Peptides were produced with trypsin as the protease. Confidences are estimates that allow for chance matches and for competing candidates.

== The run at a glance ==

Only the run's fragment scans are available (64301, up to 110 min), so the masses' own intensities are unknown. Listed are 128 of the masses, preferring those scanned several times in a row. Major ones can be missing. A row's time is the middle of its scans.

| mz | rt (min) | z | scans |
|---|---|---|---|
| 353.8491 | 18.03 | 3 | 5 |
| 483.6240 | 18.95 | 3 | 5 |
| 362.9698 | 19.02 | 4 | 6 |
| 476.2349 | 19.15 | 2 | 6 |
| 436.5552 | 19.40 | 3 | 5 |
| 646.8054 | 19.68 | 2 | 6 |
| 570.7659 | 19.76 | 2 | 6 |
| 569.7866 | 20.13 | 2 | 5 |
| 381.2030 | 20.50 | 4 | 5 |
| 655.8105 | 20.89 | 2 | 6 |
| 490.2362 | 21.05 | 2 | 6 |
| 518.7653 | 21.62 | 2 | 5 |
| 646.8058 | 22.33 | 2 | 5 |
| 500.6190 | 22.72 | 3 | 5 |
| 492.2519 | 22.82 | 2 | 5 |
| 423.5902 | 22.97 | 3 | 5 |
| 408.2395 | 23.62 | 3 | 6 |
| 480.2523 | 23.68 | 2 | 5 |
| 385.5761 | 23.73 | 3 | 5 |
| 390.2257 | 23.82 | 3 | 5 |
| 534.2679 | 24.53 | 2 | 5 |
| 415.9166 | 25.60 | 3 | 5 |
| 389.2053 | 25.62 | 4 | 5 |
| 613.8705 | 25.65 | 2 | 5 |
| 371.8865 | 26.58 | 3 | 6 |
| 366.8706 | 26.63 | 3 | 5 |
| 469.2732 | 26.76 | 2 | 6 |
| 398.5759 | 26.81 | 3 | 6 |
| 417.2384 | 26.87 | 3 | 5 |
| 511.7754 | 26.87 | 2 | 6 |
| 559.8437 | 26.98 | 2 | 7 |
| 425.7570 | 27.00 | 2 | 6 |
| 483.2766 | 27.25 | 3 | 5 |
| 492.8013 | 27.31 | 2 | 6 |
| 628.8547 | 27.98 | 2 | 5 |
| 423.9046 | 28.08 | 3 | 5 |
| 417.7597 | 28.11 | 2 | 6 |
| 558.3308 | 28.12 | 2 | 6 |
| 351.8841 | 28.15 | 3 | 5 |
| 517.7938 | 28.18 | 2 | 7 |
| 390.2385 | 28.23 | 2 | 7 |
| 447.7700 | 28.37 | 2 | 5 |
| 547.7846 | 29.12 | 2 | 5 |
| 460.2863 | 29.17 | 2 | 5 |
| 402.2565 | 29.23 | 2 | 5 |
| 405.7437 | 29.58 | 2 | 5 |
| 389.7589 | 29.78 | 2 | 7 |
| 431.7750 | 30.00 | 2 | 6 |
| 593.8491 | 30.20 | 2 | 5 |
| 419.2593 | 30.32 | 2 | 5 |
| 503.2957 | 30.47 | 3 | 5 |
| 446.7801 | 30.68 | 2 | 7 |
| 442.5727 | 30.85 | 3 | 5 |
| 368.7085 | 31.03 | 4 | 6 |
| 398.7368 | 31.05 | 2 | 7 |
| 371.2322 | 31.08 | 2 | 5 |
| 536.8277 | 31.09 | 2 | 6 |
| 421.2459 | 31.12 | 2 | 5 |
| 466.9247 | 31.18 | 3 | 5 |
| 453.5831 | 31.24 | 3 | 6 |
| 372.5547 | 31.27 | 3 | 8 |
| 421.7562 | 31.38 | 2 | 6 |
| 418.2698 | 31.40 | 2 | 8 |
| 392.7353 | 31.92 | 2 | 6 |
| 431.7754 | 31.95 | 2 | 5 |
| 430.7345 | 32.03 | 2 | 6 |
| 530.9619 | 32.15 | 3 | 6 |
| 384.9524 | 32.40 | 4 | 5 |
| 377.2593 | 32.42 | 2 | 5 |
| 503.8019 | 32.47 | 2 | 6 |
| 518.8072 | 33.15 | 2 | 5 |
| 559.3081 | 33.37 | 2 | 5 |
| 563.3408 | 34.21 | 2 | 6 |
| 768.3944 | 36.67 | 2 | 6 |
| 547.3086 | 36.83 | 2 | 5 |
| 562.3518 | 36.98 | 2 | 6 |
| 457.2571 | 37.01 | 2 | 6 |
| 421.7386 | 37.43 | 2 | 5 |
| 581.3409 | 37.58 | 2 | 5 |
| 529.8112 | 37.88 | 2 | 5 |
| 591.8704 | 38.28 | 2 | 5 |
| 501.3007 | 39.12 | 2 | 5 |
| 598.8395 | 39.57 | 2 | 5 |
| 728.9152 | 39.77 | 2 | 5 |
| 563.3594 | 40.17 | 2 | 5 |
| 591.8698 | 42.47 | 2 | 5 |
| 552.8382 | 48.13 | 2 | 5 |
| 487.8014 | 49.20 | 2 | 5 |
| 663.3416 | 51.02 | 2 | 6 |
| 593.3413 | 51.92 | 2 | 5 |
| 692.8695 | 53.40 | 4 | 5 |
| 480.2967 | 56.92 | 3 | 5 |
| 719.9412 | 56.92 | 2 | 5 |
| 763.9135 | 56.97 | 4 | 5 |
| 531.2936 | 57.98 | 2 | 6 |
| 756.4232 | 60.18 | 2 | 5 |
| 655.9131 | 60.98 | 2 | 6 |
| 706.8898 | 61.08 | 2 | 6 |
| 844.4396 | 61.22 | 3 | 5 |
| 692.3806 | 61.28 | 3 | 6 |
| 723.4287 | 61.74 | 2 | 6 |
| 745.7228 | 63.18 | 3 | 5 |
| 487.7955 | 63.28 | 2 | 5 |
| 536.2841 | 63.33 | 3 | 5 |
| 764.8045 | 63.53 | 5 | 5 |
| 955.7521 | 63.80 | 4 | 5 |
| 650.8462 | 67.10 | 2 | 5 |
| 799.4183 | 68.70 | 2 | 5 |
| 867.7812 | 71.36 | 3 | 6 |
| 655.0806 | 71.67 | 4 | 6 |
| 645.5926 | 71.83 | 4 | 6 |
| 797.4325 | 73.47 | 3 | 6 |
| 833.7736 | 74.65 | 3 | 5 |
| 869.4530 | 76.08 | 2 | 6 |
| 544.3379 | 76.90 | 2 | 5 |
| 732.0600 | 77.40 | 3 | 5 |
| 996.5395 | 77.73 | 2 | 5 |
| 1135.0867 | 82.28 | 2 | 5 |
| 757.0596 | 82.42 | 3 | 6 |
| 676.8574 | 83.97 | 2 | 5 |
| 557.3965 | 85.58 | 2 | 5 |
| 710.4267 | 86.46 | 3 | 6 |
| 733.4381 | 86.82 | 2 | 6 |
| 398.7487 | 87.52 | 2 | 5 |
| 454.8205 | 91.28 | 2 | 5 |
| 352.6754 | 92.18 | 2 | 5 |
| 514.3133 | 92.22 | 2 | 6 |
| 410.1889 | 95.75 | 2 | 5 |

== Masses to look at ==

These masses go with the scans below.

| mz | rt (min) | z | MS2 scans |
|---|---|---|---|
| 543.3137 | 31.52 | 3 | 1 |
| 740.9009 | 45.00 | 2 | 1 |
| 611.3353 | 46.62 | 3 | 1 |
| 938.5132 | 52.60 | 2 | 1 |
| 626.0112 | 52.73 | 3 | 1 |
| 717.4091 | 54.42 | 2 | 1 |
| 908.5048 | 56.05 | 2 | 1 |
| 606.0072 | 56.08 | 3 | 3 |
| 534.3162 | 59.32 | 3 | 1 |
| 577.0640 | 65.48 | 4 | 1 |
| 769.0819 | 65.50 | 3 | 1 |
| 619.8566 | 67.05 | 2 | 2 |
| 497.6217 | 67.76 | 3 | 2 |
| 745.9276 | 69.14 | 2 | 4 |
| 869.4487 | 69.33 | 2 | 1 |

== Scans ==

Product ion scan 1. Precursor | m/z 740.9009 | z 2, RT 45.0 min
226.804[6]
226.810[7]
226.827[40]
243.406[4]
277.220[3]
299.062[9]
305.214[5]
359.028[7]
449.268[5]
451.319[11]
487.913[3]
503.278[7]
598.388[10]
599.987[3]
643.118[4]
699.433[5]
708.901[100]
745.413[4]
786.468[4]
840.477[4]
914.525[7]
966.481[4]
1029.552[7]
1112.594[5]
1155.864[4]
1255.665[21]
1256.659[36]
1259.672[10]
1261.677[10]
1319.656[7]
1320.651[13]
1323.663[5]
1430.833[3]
What each peak is: 708.901 [p-CH4SO^2] | 451.319 [y(1)] | 598.388 [y(2)] | 503.278 [b(2)-CH4SO] | 1029.552 [y(6)] | 914.525 [y(5)] | 699.433 [y(3)] | 305.214 [whole tag] | 786.468 [y(4)] | 966.481 [b(6)-CH4SO]
Assignment: [TMTpro]-M[Oxidation]DQSTFK[TMTpro]
How sure: 90%

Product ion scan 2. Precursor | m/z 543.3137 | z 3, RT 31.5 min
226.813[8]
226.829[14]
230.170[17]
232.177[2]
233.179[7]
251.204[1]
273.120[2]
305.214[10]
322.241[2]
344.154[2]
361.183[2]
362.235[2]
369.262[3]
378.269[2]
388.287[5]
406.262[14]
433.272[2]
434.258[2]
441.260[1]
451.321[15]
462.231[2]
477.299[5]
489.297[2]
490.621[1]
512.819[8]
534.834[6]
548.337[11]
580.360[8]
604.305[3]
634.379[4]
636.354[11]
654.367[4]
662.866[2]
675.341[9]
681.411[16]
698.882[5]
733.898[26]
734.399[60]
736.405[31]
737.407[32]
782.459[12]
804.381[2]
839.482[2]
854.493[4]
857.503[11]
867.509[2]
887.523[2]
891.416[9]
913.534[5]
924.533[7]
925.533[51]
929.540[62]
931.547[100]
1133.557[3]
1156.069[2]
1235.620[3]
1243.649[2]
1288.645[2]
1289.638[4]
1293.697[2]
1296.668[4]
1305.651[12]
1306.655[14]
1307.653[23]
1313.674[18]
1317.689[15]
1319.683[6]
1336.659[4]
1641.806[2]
What each peak is: 548.337 [b(5)^2] | 305.214 [whole tag] | 891.416 [y(9)] | 675.341 [y(7)] | 512.819 [b(4)^2] | 477.299 [b(3)^2] | 634.379 [b(7)^2] | 604.305 [y(6)] | 369.262 [b(1)^2] | 361.183 [y(3)] | 804.381 [y(8)] | 273.120 [y(2)-NH3] | 462.231 [y(4)] | 344.154 [y(3)-NH3]
Assignment: [TMTpro]-K[TMTpro]SEAAATADR
How sure: 90%

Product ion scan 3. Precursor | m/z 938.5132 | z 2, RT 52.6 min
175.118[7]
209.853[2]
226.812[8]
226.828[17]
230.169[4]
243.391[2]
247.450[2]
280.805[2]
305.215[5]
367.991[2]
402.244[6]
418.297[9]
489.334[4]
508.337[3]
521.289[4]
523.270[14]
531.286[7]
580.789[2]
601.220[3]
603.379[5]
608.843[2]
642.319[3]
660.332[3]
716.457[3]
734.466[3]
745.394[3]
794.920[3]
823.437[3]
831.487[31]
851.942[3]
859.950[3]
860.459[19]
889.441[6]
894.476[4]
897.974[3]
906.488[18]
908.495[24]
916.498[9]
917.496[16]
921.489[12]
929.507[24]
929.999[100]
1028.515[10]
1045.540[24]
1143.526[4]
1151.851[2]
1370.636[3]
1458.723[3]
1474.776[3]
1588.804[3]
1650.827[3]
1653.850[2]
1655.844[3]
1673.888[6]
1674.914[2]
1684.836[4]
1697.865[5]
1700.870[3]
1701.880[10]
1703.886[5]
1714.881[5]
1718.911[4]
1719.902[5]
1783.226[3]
What each peak is: 929.999 [p-NH3^2] | 831.487 [b(5)] | 929.507 [p-H2O^2] | 1045.540 [y(8)] | 917.496 [y(7)] | 523.270 [y(8)^2] | 1701.880 [b(12)] | 1028.515 [y(8)-NH3] | 418.297 [b(1)] | 531.286 [y(4)] | 175.118 [y(1)] | 402.244 [y(3)] | 305.215 [whole tag] | 603.379 [b(3)] | 489.334 [b(2)] | 1143.526 [y(9)-NH3] | 642.319 [y(5)-H2O] | 1474.776 [b(10)] | 1458.723 [y(12)] | 716.457 [b(4)] | 1588.804 [b(11)] | 794.920 [b(11)^2] | 660.332 [y(5)] | 580.789 [y(9)^2] | 608.843 [b(8)^2]
Assignment: [TMTpro]-LANLDQTREENLR
How sure: 99%

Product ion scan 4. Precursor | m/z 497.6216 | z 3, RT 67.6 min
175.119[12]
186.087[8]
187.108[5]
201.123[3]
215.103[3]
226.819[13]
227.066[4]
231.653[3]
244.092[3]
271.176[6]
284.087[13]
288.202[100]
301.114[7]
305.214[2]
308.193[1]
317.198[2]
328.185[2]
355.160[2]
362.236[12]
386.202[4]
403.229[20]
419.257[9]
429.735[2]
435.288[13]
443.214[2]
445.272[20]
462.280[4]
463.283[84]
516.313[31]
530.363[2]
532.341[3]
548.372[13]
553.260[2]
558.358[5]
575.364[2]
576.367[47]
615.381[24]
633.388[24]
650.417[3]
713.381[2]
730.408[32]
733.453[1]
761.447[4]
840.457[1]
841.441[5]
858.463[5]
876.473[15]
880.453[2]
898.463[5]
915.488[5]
What each peak is: 288.202 [y(2)] | 463.283 [b(2)] | 576.367 [b(3)] | 730.408 [y(6)] | 516.313 [y(4)] | 615.381 [y(5)] | 633.388 [b(4)] | 403.229 [y(3)] | 445.272 [b(2)-H2O] | 876.473 [b(6)] | 435.288 [a(2)] | 548.372 [a(3)] | 175.119 [y(1)] | 362.236 [b(1)] | 186.087 [int. GQ] | 301.114 [int. GQD] | 271.176 [y(2)-NH3] | 558.358 [b(3)-H2O] | 187.108 [int. DV-CO] | 841.441 [y(7)-NH3] | 898.463 [y(8)-NH3] | 915.488 [y(8)] | 858.463 [y(7)] | 761.447 [b(5)] | 386.202 [y(3)-NH3] | 244.092 [int. QD] | 215.103 [int. DV] | 429.735 [y(7)^2] | 443.214 [int. DVID] | 305.214 [whole tag] | 713.381 [y(6)-NH3] | 328.185 [int. DVI] | 840.457 [y(7)-H2O] | 308.193 [y(5)^2] | 733.453 [a(5)]
Assignment: [TMTpro]-GTLGQDVIDIR
How sure: 99%

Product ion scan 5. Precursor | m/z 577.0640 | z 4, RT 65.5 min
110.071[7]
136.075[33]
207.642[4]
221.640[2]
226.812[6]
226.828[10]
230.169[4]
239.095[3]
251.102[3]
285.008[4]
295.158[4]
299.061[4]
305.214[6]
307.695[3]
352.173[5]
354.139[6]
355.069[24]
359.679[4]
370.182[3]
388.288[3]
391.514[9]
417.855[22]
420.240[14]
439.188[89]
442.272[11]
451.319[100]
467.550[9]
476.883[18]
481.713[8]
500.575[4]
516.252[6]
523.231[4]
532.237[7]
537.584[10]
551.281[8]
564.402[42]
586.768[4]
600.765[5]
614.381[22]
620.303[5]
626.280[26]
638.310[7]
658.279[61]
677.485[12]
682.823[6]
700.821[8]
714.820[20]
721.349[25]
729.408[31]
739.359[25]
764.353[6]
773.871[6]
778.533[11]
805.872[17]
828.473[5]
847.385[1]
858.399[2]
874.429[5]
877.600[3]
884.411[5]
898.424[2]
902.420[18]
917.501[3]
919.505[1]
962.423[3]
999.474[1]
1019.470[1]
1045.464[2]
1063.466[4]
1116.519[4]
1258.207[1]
What each peak is: 451.319 [y(1)] | 439.188 [b(8)^3] | 658.279 [b(8)^2] | 564.402 [y(2)] | 714.820 [b(9)^2] | 476.883 [b(9)^3] | 805.872 [b(11)-H2O^2] | 677.485 [y(3)] | 778.533 [y(4)] | 442.272 [b(1)] | 481.713 [b(5)^2] | 110.071 [H immonium] | 532.237 [b(6)^2] | 764.353 [b(10)^2] | 305.214 [whole tag] | 354.139 [int. DTH] | 600.765 [b(7)^2] | 1063.466 [b(6)] | 295.158 [b(2)^2] | 523.231 [b(6)-H2O^2] | 359.679 [b(3)^2] | 877.600 [y(5)] | 962.423 [b(5)] | 898.424 [b(5)-CH4SO] | 221.640 [b(1)^2] | 1045.464 [b(6)-H2O] | 847.385 [b(4)]
Assignment: [TMTpro]-HM[Oxidation]EEDTHDLVTLIK[TMTpro]
How sure: 99%

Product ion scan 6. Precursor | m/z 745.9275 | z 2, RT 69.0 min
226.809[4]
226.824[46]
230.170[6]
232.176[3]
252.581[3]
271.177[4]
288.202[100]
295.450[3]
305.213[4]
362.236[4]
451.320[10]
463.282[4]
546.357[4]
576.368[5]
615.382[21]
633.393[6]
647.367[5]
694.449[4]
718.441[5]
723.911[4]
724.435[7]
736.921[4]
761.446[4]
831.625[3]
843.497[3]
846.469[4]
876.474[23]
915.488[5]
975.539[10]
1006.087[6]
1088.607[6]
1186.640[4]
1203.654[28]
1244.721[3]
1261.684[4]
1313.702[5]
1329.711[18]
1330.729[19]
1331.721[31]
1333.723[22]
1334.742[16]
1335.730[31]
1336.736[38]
The same neutral mass as scan 4, at another charge. Recurring here: scan 4's b(2), b(3), b(4), b(5), b(6), y(2), y(5) and y(8).
What each peak is: 288.202 [y(2)] | 1203.654 [b(9)] | 876.474 [b(6)] | 615.382 [y(5)] | 975.539 [b(7)] | 633.393 [b(4)] | 576.368 [b(3)] | 915.488 [y(8)] | 362.236 [b(1)] | 305.213 [whole tag] | 736.921 [p-H2O^2] | 271.177 [y(2)-NH3] | 463.282 [b(2)] | 761.446 [b(5)]
Assignment: [TMTpro]-GTLGQDVIDIR
How sure: 99%

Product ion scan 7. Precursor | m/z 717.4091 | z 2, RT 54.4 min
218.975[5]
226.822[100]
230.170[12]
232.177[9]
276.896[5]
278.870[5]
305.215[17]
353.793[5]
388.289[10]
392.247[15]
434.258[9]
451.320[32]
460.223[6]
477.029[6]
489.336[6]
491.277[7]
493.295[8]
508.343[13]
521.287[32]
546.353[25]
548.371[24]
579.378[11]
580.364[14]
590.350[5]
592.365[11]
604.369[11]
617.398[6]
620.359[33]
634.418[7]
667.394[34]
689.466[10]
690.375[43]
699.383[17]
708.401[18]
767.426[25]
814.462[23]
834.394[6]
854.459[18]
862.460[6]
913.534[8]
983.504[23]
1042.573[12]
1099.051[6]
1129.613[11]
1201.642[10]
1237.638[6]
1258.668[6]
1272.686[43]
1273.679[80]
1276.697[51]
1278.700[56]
What each peak is: 667.394 [y(3)] | 620.359 [b(3)] | 521.287 [b(2)] | 451.320 [y(1)] | 767.426 [b(4)] | 983.504 [b(6)] | 814.462 [y(4)] | 708.401 [p-H2O^2] | 854.459 [b(5)] | 305.215 [whole tag] | 392.247 [b(1)] | 580.364 [y(2)] | 1042.573 [y(6)] | 592.365 [a(3)] | 493.295 [a(2)] | 913.534 [y(5)]
Assignment: [TMTpro]-SEVFSEK[TMTpro]
How sure: 99%

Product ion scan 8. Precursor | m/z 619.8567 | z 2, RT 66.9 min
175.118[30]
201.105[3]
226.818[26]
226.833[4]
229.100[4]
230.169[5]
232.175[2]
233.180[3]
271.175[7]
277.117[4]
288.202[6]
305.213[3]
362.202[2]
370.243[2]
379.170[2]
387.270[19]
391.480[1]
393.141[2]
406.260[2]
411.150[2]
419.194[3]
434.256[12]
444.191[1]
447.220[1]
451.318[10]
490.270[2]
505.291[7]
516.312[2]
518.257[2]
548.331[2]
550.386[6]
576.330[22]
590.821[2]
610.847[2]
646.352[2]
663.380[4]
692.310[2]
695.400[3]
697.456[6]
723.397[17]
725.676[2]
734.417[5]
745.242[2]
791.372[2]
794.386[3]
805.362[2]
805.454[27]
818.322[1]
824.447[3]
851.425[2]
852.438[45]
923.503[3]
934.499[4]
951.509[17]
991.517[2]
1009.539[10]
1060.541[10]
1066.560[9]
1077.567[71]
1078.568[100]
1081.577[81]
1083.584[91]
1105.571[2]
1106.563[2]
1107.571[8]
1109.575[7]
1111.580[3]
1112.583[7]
What each peak is: 852.438 [b(5)] | 175.118 [y(1)] | 805.454 [y(7)] | 576.330 [b(3)] | 387.270 [y(3)] | 723.397 [b(4)] | 951.509 [b(6)] | 434.256 [b(1)] | 271.175 [y(2)-NH3] | 505.291 [b(2)] | 288.202 [y(2)] | 734.417 [y(6)] | 663.380 [y(5)] | 419.194 [int. AAFE] | 824.447 [a(5)] | 305.213 [whole tag] | 695.400 [a(4)] | 406.260 [a(1)] | 610.847 [p-H2O^2] | 370.243 [y(3)-NH3] | 516.312 [y(4)] | 646.352 [y(5)-NH3] | 548.331 [a(3)] | 447.220 [int. AFEV]
Assignment: [TMTpro]-EAAFEVLR
How sure: 99%

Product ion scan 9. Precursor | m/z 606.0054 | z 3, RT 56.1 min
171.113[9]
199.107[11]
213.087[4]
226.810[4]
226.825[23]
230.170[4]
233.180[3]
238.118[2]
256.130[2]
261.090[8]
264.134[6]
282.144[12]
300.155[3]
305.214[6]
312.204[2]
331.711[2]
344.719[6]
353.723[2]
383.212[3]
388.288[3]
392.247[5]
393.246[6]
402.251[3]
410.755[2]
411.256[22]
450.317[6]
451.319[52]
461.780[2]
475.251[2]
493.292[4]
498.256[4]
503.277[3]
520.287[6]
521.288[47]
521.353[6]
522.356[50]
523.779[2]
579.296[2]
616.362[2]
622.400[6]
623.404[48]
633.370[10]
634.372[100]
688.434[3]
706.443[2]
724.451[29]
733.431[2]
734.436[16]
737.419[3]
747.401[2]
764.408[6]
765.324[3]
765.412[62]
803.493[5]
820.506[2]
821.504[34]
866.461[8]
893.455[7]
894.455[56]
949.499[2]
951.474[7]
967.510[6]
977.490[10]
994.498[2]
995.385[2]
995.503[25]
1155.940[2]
What each peak is: 634.372 [b(3)] | 765.412 [b(4)] | 894.455 [b(5)] | 451.319 [y(1)] | 522.356 [y(2)] | 623.404 [y(3)] | 521.288 [b(2)] | 821.504 [y(5)] | 724.451 [y(4)] | 995.503 [b(6)] | 411.256 [y(5)^2] | 282.144 [int. TPT-H2O] | 199.107 [int. TP] | 977.490 [b(6)-H2O] | 171.113 [int. TP-CO] | 261.090 [int. ME] | 866.461 [a(5)] | 967.510 [a(6)] | 305.214 [whole tag] | 803.493 [y(5)-H2O] | 392.247 [b(1)] | 493.292 [a(2)] | 300.155 [int. TPT] | 737.419 [a(4)] | 402.251 [y(5)-H2O^2] | 503.277 [b(2)-H2O] | 461.780 [y(6)^2] | 706.443 [y(4)-H2O] | 747.401 [b(4)-H2O] | 616.362 [b(3)-H2O] | 353.723 [y(4)-H2O^2] | 312.204 [y(3)^2]
Assignment: [TMTpro]-SEIMETPTTAK[TMTpro]
How sure: 99%

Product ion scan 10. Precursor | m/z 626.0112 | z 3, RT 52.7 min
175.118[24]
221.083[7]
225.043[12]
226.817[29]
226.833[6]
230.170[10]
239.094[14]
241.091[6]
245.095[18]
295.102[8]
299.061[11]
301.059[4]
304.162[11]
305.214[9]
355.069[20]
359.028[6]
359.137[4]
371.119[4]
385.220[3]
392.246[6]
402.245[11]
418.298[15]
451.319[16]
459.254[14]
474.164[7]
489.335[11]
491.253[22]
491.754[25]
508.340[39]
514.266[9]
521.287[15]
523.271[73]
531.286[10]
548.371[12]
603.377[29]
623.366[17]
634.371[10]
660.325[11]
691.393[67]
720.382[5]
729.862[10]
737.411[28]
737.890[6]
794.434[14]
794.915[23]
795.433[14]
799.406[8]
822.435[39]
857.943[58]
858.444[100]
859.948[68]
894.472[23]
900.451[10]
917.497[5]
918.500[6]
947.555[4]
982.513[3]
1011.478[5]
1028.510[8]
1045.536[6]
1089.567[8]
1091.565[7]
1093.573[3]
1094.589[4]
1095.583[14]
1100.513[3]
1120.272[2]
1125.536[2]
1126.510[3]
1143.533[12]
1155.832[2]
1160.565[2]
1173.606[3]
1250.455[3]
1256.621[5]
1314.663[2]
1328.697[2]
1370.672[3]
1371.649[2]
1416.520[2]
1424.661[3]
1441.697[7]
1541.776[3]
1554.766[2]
The same neutral mass as scan 3, at another charge and at about the same time. Shared peaks include scan 3's b(3), b(11)^2, y(1), y(3), y(4), y(5), y(8) and y(8)^2.
What each peak is: 523.271 [y(8)^2] | 603.377 [b(3)] | 175.118 [y(1)] | 794.915 [b(11)^2] | 418.298 [b(1)] | 1143.533 [y(9)-NH3] | 660.325 [y(5)] | 489.335 [b(2)] | 402.245 [y(3)] | 729.862 [y(12)^2] | 531.286 [y(4)] | 900.451 [y(7)-NH3] | 305.214 [whole tag] | 514.266 [y(4)-NH3] | 799.406 [y(6)-NH3] | 1028.510 [y(8)-NH3] | 1441.697 [y(12)-NH3] | 737.890 [b(10)^2] | 1045.536 [y(8)] | 1256.621 [y(10)-NH3] | 1370.672 [y(11)-NH3] | 385.220 [y(3)-NH3] | 1328.697 [b(9)-NH3] | 1160.565 [y(9)]
Assignment: [TMTpro]-LANLDQTREENLR
How sure: 99%
Probably mixed in: [TMTpro]-SELGMAPM[Oxidation]NDGK[TMTpro]/3 at m/z 625.33, with 451.319 [y(1)] | 508.340 [y(2)] | 521.287 [b(2)] | 623.366 [y(3)] | 634.371 [b(3)] | 691.393 [b(4)] | 737.411 [y(4)] | 822.435 [b(5)]

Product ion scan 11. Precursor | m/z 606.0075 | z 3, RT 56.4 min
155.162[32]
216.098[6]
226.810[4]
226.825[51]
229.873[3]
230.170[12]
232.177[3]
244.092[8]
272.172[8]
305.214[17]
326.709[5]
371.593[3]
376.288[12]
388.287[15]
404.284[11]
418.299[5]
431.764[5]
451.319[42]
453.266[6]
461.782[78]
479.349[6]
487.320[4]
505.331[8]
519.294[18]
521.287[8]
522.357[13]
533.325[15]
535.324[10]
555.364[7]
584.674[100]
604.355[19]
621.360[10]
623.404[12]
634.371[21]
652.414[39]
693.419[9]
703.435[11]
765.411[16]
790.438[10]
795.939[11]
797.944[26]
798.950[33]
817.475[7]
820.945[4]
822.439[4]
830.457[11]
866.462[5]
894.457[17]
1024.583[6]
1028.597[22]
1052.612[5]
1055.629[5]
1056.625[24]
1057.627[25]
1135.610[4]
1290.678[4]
Same precursor as scan 9 and at about the same time. Recurring here: scan 9's b(2), b(3), b(4), b(5), y(1), y(2), y(3) and y(6)^2.
What each peak is: 461.782 [y(6)^2] | 451.319 [y(1)] | 634.371 [b(3)] | 894.457 [b(5)] | 305.214 [whole tag] | 765.411 [b(4)] | 522.357 [y(2)] | 623.404 [y(3)] | 521.287 [b(2)] | 505.331 [y(2)-NH3] | 453.266 [y(6)-NH3^2] | 866.462 [a(5)]
Assignment: [TMTpro]-SEIMETPTTAK[TMTpro]
How sure: 95%

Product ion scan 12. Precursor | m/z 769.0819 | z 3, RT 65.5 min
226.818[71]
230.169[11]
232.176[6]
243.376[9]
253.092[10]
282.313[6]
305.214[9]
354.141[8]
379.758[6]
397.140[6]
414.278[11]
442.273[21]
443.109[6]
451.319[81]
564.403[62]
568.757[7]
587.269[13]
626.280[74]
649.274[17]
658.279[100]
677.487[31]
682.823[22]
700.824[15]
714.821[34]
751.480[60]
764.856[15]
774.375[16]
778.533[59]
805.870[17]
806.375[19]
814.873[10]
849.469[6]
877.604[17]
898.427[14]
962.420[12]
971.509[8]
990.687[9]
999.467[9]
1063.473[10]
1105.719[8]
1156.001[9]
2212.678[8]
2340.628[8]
The same neutral mass as scan 5, in a different charge state and at about the same time. Shared peaks include that scan's b(6), b(8)^2, b(9)^2, y(1), y(2), y(3), y(4) and y(5).
What each peak is: 658.279 [b(8)^2] | 451.319 [y(1)] | 564.403 [y(2)] | 778.533 [y(4)] | 714.821 [b(9)^2] | 677.487 [y(3)] | 442.273 [b(1)] | 806.375 [b(11)-H2O^2 13C] | 805.870 [b(11)-H2O^2] | 877.604 [y(5)] | 649.274 [b(8)-H2O^2] | 898.427 [b(5)-CH4SO] | 962.420 [b(5)] | 414.278 [a(1)] | 1063.473 [b(6)] | 253.092 [int. HD] | 814.873 [b(11)^2] | 990.687 [y(6)] | 999.467 [b(6)-CH4SO] | 305.214 [whole tag] | 1105.719 [y(7)] | 354.141 [int. DTH]
Assignment: [TMTpro]-HM[Oxidation]EEDTHDLVTLIK[TMTpro]
How sure: 99%

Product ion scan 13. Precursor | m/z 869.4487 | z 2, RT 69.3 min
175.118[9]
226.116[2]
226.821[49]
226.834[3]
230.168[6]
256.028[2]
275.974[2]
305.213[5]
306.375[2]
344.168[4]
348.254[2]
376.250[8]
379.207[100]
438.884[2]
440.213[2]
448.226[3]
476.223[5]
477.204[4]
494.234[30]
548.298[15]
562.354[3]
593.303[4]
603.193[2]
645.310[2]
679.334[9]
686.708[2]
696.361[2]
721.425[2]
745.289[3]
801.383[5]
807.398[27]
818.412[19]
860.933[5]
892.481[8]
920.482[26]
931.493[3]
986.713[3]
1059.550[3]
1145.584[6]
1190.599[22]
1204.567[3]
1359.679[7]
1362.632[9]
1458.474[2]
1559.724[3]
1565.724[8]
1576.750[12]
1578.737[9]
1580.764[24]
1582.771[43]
What each peak is: 379.207 [y(3)] | 494.234 [y(4)] | 807.398 [b(5)] | 920.482 [b(6)] | 1190.599 [y(10)] | 818.412 [y(7)] | 548.298 [b(3)] | 1362.632 [y(12)] | 679.334 [b(4)] | 175.118 [y(1)] | 376.250 [b(1)] | 892.481 [a(6)] | 1359.679 [b(10)] | 1145.584 [b(8)] | 476.223 [y(4)-H2O] | 801.383 [y(7)-NH3] | 860.933 [p-NH3^2] | 305.213 [whole tag] | 593.303 [y(5)] | 477.204 [y(4)-NH3] | 1059.550 [y(9)] | 931.493 [y(8)] | 226.116 [int. PQ] | 348.254 [a(1)] | 440.213 [int. PQVN[Deamidated]]
Assignment: [TMTpro]-AGDMQLPQVN[Deamidated]GFR
How sure: 99%

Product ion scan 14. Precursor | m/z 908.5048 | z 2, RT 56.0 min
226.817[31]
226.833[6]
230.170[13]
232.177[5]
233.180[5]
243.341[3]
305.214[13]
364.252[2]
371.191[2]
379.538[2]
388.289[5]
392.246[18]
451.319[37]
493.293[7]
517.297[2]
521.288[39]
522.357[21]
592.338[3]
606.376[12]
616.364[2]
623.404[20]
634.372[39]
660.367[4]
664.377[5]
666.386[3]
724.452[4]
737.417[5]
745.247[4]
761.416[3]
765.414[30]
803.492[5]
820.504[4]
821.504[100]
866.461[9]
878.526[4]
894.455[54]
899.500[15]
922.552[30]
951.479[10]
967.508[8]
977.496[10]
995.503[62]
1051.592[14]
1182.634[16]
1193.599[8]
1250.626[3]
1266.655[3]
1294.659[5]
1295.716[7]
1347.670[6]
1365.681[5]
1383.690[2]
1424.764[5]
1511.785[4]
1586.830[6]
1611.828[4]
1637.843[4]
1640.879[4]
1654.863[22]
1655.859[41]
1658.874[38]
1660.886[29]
The same neutral mass as scan 9, in a different charge state and at about the same time. Recurring here: that scan's b(4), b(5), b(6), y(1), y(2), y(3), y(4) and y(5).
What each peak is: 821.504 [y(5)] | 995.503 [b(6)] | 894.455 [b(5)] | 521.288 [b(2)] | 634.372 [b(3)] | 451.319 [y(1)] | 765.414 [b(4)] | 922.552 [y(6)] | 522.357 [y(2)] | 623.404 [y(3)] | 392.246 [b(1)] | 1182.634 [y(8)] | 899.500 [p-H2O^2] | 1051.592 [y(7)] | 305.214 [whole tag] | 606.376 [a(3)] | 977.496 [b(6)-H2O] | 866.461 [a(5)] | 967.508 [a(6)] | 1193.599 [b(8)] | 493.293 [a(2)] | 1295.716 [y(9)] | 1347.670 [b(10)-H2O] | 737.417 [a(4)] | 1294.659 [b(9)] | 1365.681 [b(10)] | 803.492 [y(5)-H2O] | 1424.764 [y(10)] | 724.452 [y(4)] | 1266.655 [a(9)] | 517.297 [y(7)-H2O^2] | 616.364 [b(3)-H2O] | 364.252 [a(1)] | 371.191 [int. PTTA]
Assignment: [TMTpro]-SEIMETPTTAK[TMTpro]
How sure: 99%

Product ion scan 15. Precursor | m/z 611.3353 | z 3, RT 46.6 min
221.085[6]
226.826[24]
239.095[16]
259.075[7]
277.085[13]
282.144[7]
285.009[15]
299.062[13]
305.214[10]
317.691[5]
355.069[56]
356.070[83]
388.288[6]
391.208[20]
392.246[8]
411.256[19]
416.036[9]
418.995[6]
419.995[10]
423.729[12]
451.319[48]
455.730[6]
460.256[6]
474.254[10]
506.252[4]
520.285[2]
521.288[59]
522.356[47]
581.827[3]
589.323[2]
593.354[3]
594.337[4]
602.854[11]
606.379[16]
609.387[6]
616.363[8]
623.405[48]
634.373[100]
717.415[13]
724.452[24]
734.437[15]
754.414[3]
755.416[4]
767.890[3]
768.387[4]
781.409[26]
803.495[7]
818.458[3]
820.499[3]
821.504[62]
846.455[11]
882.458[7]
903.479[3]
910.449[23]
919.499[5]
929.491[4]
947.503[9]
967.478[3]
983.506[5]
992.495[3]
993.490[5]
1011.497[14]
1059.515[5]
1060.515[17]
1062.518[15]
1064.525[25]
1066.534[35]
Against scan 11, this peptide measures about 15.98 Da heavier. Recurring here: that scan's b(2), b(3), y(1), y(2) and y(3). Moved by the same mass: that scan's b(4) to 781.409, b(5) to 910.449.
What each peak is: 634.373 [b(3)] | 821.504 [y(5)] | 521.288 [b(2)] | 623.405 [y(3)] | 451.319 [y(1)] | 522.356 [y(2)] | 781.409 [b(4)] | 724.452 [y(4)] | 910.449 [b(5)] | 411.256 [y(5)^2] | 606.379 [a(3)] | 1011.497 [b(6)] | 277.085 [int. M[Oxidation]E] | 846.455 [b(5)-CH4SO] | 305.214 [whole tag] | 947.503 [b(6)-CH4SO] | 392.246 [b(1)] | 616.363 [b(3)-H2O] | 259.075 [int. M[Oxidation]E-H2O] | 882.458 [a(5)] | 803.495 [y(5)-H2O] | 993.490 [b(6)-H2O] | 983.506 [a(6)]
Assignment: [TMTpro]-SEIM[Oxidation]ETPTTAK[TMTpro]
How sure: 99%

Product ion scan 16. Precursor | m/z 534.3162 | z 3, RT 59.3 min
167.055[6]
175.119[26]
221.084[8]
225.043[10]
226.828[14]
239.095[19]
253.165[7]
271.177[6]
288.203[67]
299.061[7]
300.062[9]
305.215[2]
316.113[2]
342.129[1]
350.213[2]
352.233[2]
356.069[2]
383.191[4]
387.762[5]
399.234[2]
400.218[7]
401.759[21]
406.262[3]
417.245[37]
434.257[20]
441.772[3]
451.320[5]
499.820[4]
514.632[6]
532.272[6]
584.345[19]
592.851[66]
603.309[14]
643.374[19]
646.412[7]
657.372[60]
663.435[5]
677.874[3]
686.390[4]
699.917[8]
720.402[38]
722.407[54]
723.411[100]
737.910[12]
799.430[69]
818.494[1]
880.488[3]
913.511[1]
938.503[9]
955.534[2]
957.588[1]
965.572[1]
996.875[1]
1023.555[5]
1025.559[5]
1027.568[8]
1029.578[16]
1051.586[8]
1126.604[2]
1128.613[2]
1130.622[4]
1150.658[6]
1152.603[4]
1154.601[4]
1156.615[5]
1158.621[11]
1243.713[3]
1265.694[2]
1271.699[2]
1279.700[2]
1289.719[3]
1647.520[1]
What each peak is: 799.430 [y(7)] | 288.203 [y(2)] | 592.851 [b(8)^2] | 657.372 [b(9)^2] | 417.245 [y(3)] | 175.119 [y(1)] | 401.759 [b(4)^2] | 434.257 [b(1)] | 584.345 [y(10)^2] | 603.309 [y(5)] | 938.503 [y(8)-NH3] | 1051.586 [y(9)-NH3] | 646.412 [b(3)] | 400.218 [y(7)^2] | 271.177 [y(2)-NH3] | 1150.658 [y(10)-NH3] | 532.272 [y(4)] | 499.820 [b(6)^2] | 383.191 [int. PVAD] | 441.772 [b(5)-NH3^2] | 406.262 [a(1)] | 399.234 [y(3)-H2O] | 955.534 [y(8)] | 316.113 [int. ADE] | 305.215 [whole tag]
Assignment: [TMTpro]-EVLRPVADELR
How sure: 99%

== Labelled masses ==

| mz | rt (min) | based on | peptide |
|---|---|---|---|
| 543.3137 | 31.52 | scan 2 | [TMTpro]-K[TMTpro]SEAAATADR |
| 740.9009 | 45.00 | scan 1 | [TMTpro]-M[Oxidation]DQSTFK[TMTpro] |
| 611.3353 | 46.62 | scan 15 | [TMTpro]-SEIM[Oxidation]ETPTTAK[TMTpro] |
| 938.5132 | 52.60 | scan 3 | [TMTpro]-LANLDQTREENLR |
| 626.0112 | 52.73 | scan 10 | [TMTpro]-LANLDQTREENLR |
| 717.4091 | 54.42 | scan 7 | [TMTpro]-SEVFSEK[TMTpro] |
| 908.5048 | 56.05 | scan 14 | [TMTpro]-SEIMETPTTAK[TMTpro] |
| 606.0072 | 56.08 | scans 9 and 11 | [TMTpro]-SEIMETPTTAK[TMTpro] |
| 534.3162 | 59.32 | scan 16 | [TMTpro]-EVLRPVADELR |
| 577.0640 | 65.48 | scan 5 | [TMTpro]-HM[Oxidation]EEDTHDLVTLIK[TMTpro] |
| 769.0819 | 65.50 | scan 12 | [TMTpro]-HM[Oxidation]EEDTHDLVTLIK[TMTpro] |
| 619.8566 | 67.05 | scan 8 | [TMTpro]-EAAFEVLR |
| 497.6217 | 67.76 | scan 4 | [TMTpro]-GTLGQDVIDIR |
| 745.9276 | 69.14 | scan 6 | [TMTpro]-GTLGQDVIDIR |
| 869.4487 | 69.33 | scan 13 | [TMTpro]-AGDMQLPQVN[Deamidated]GFR |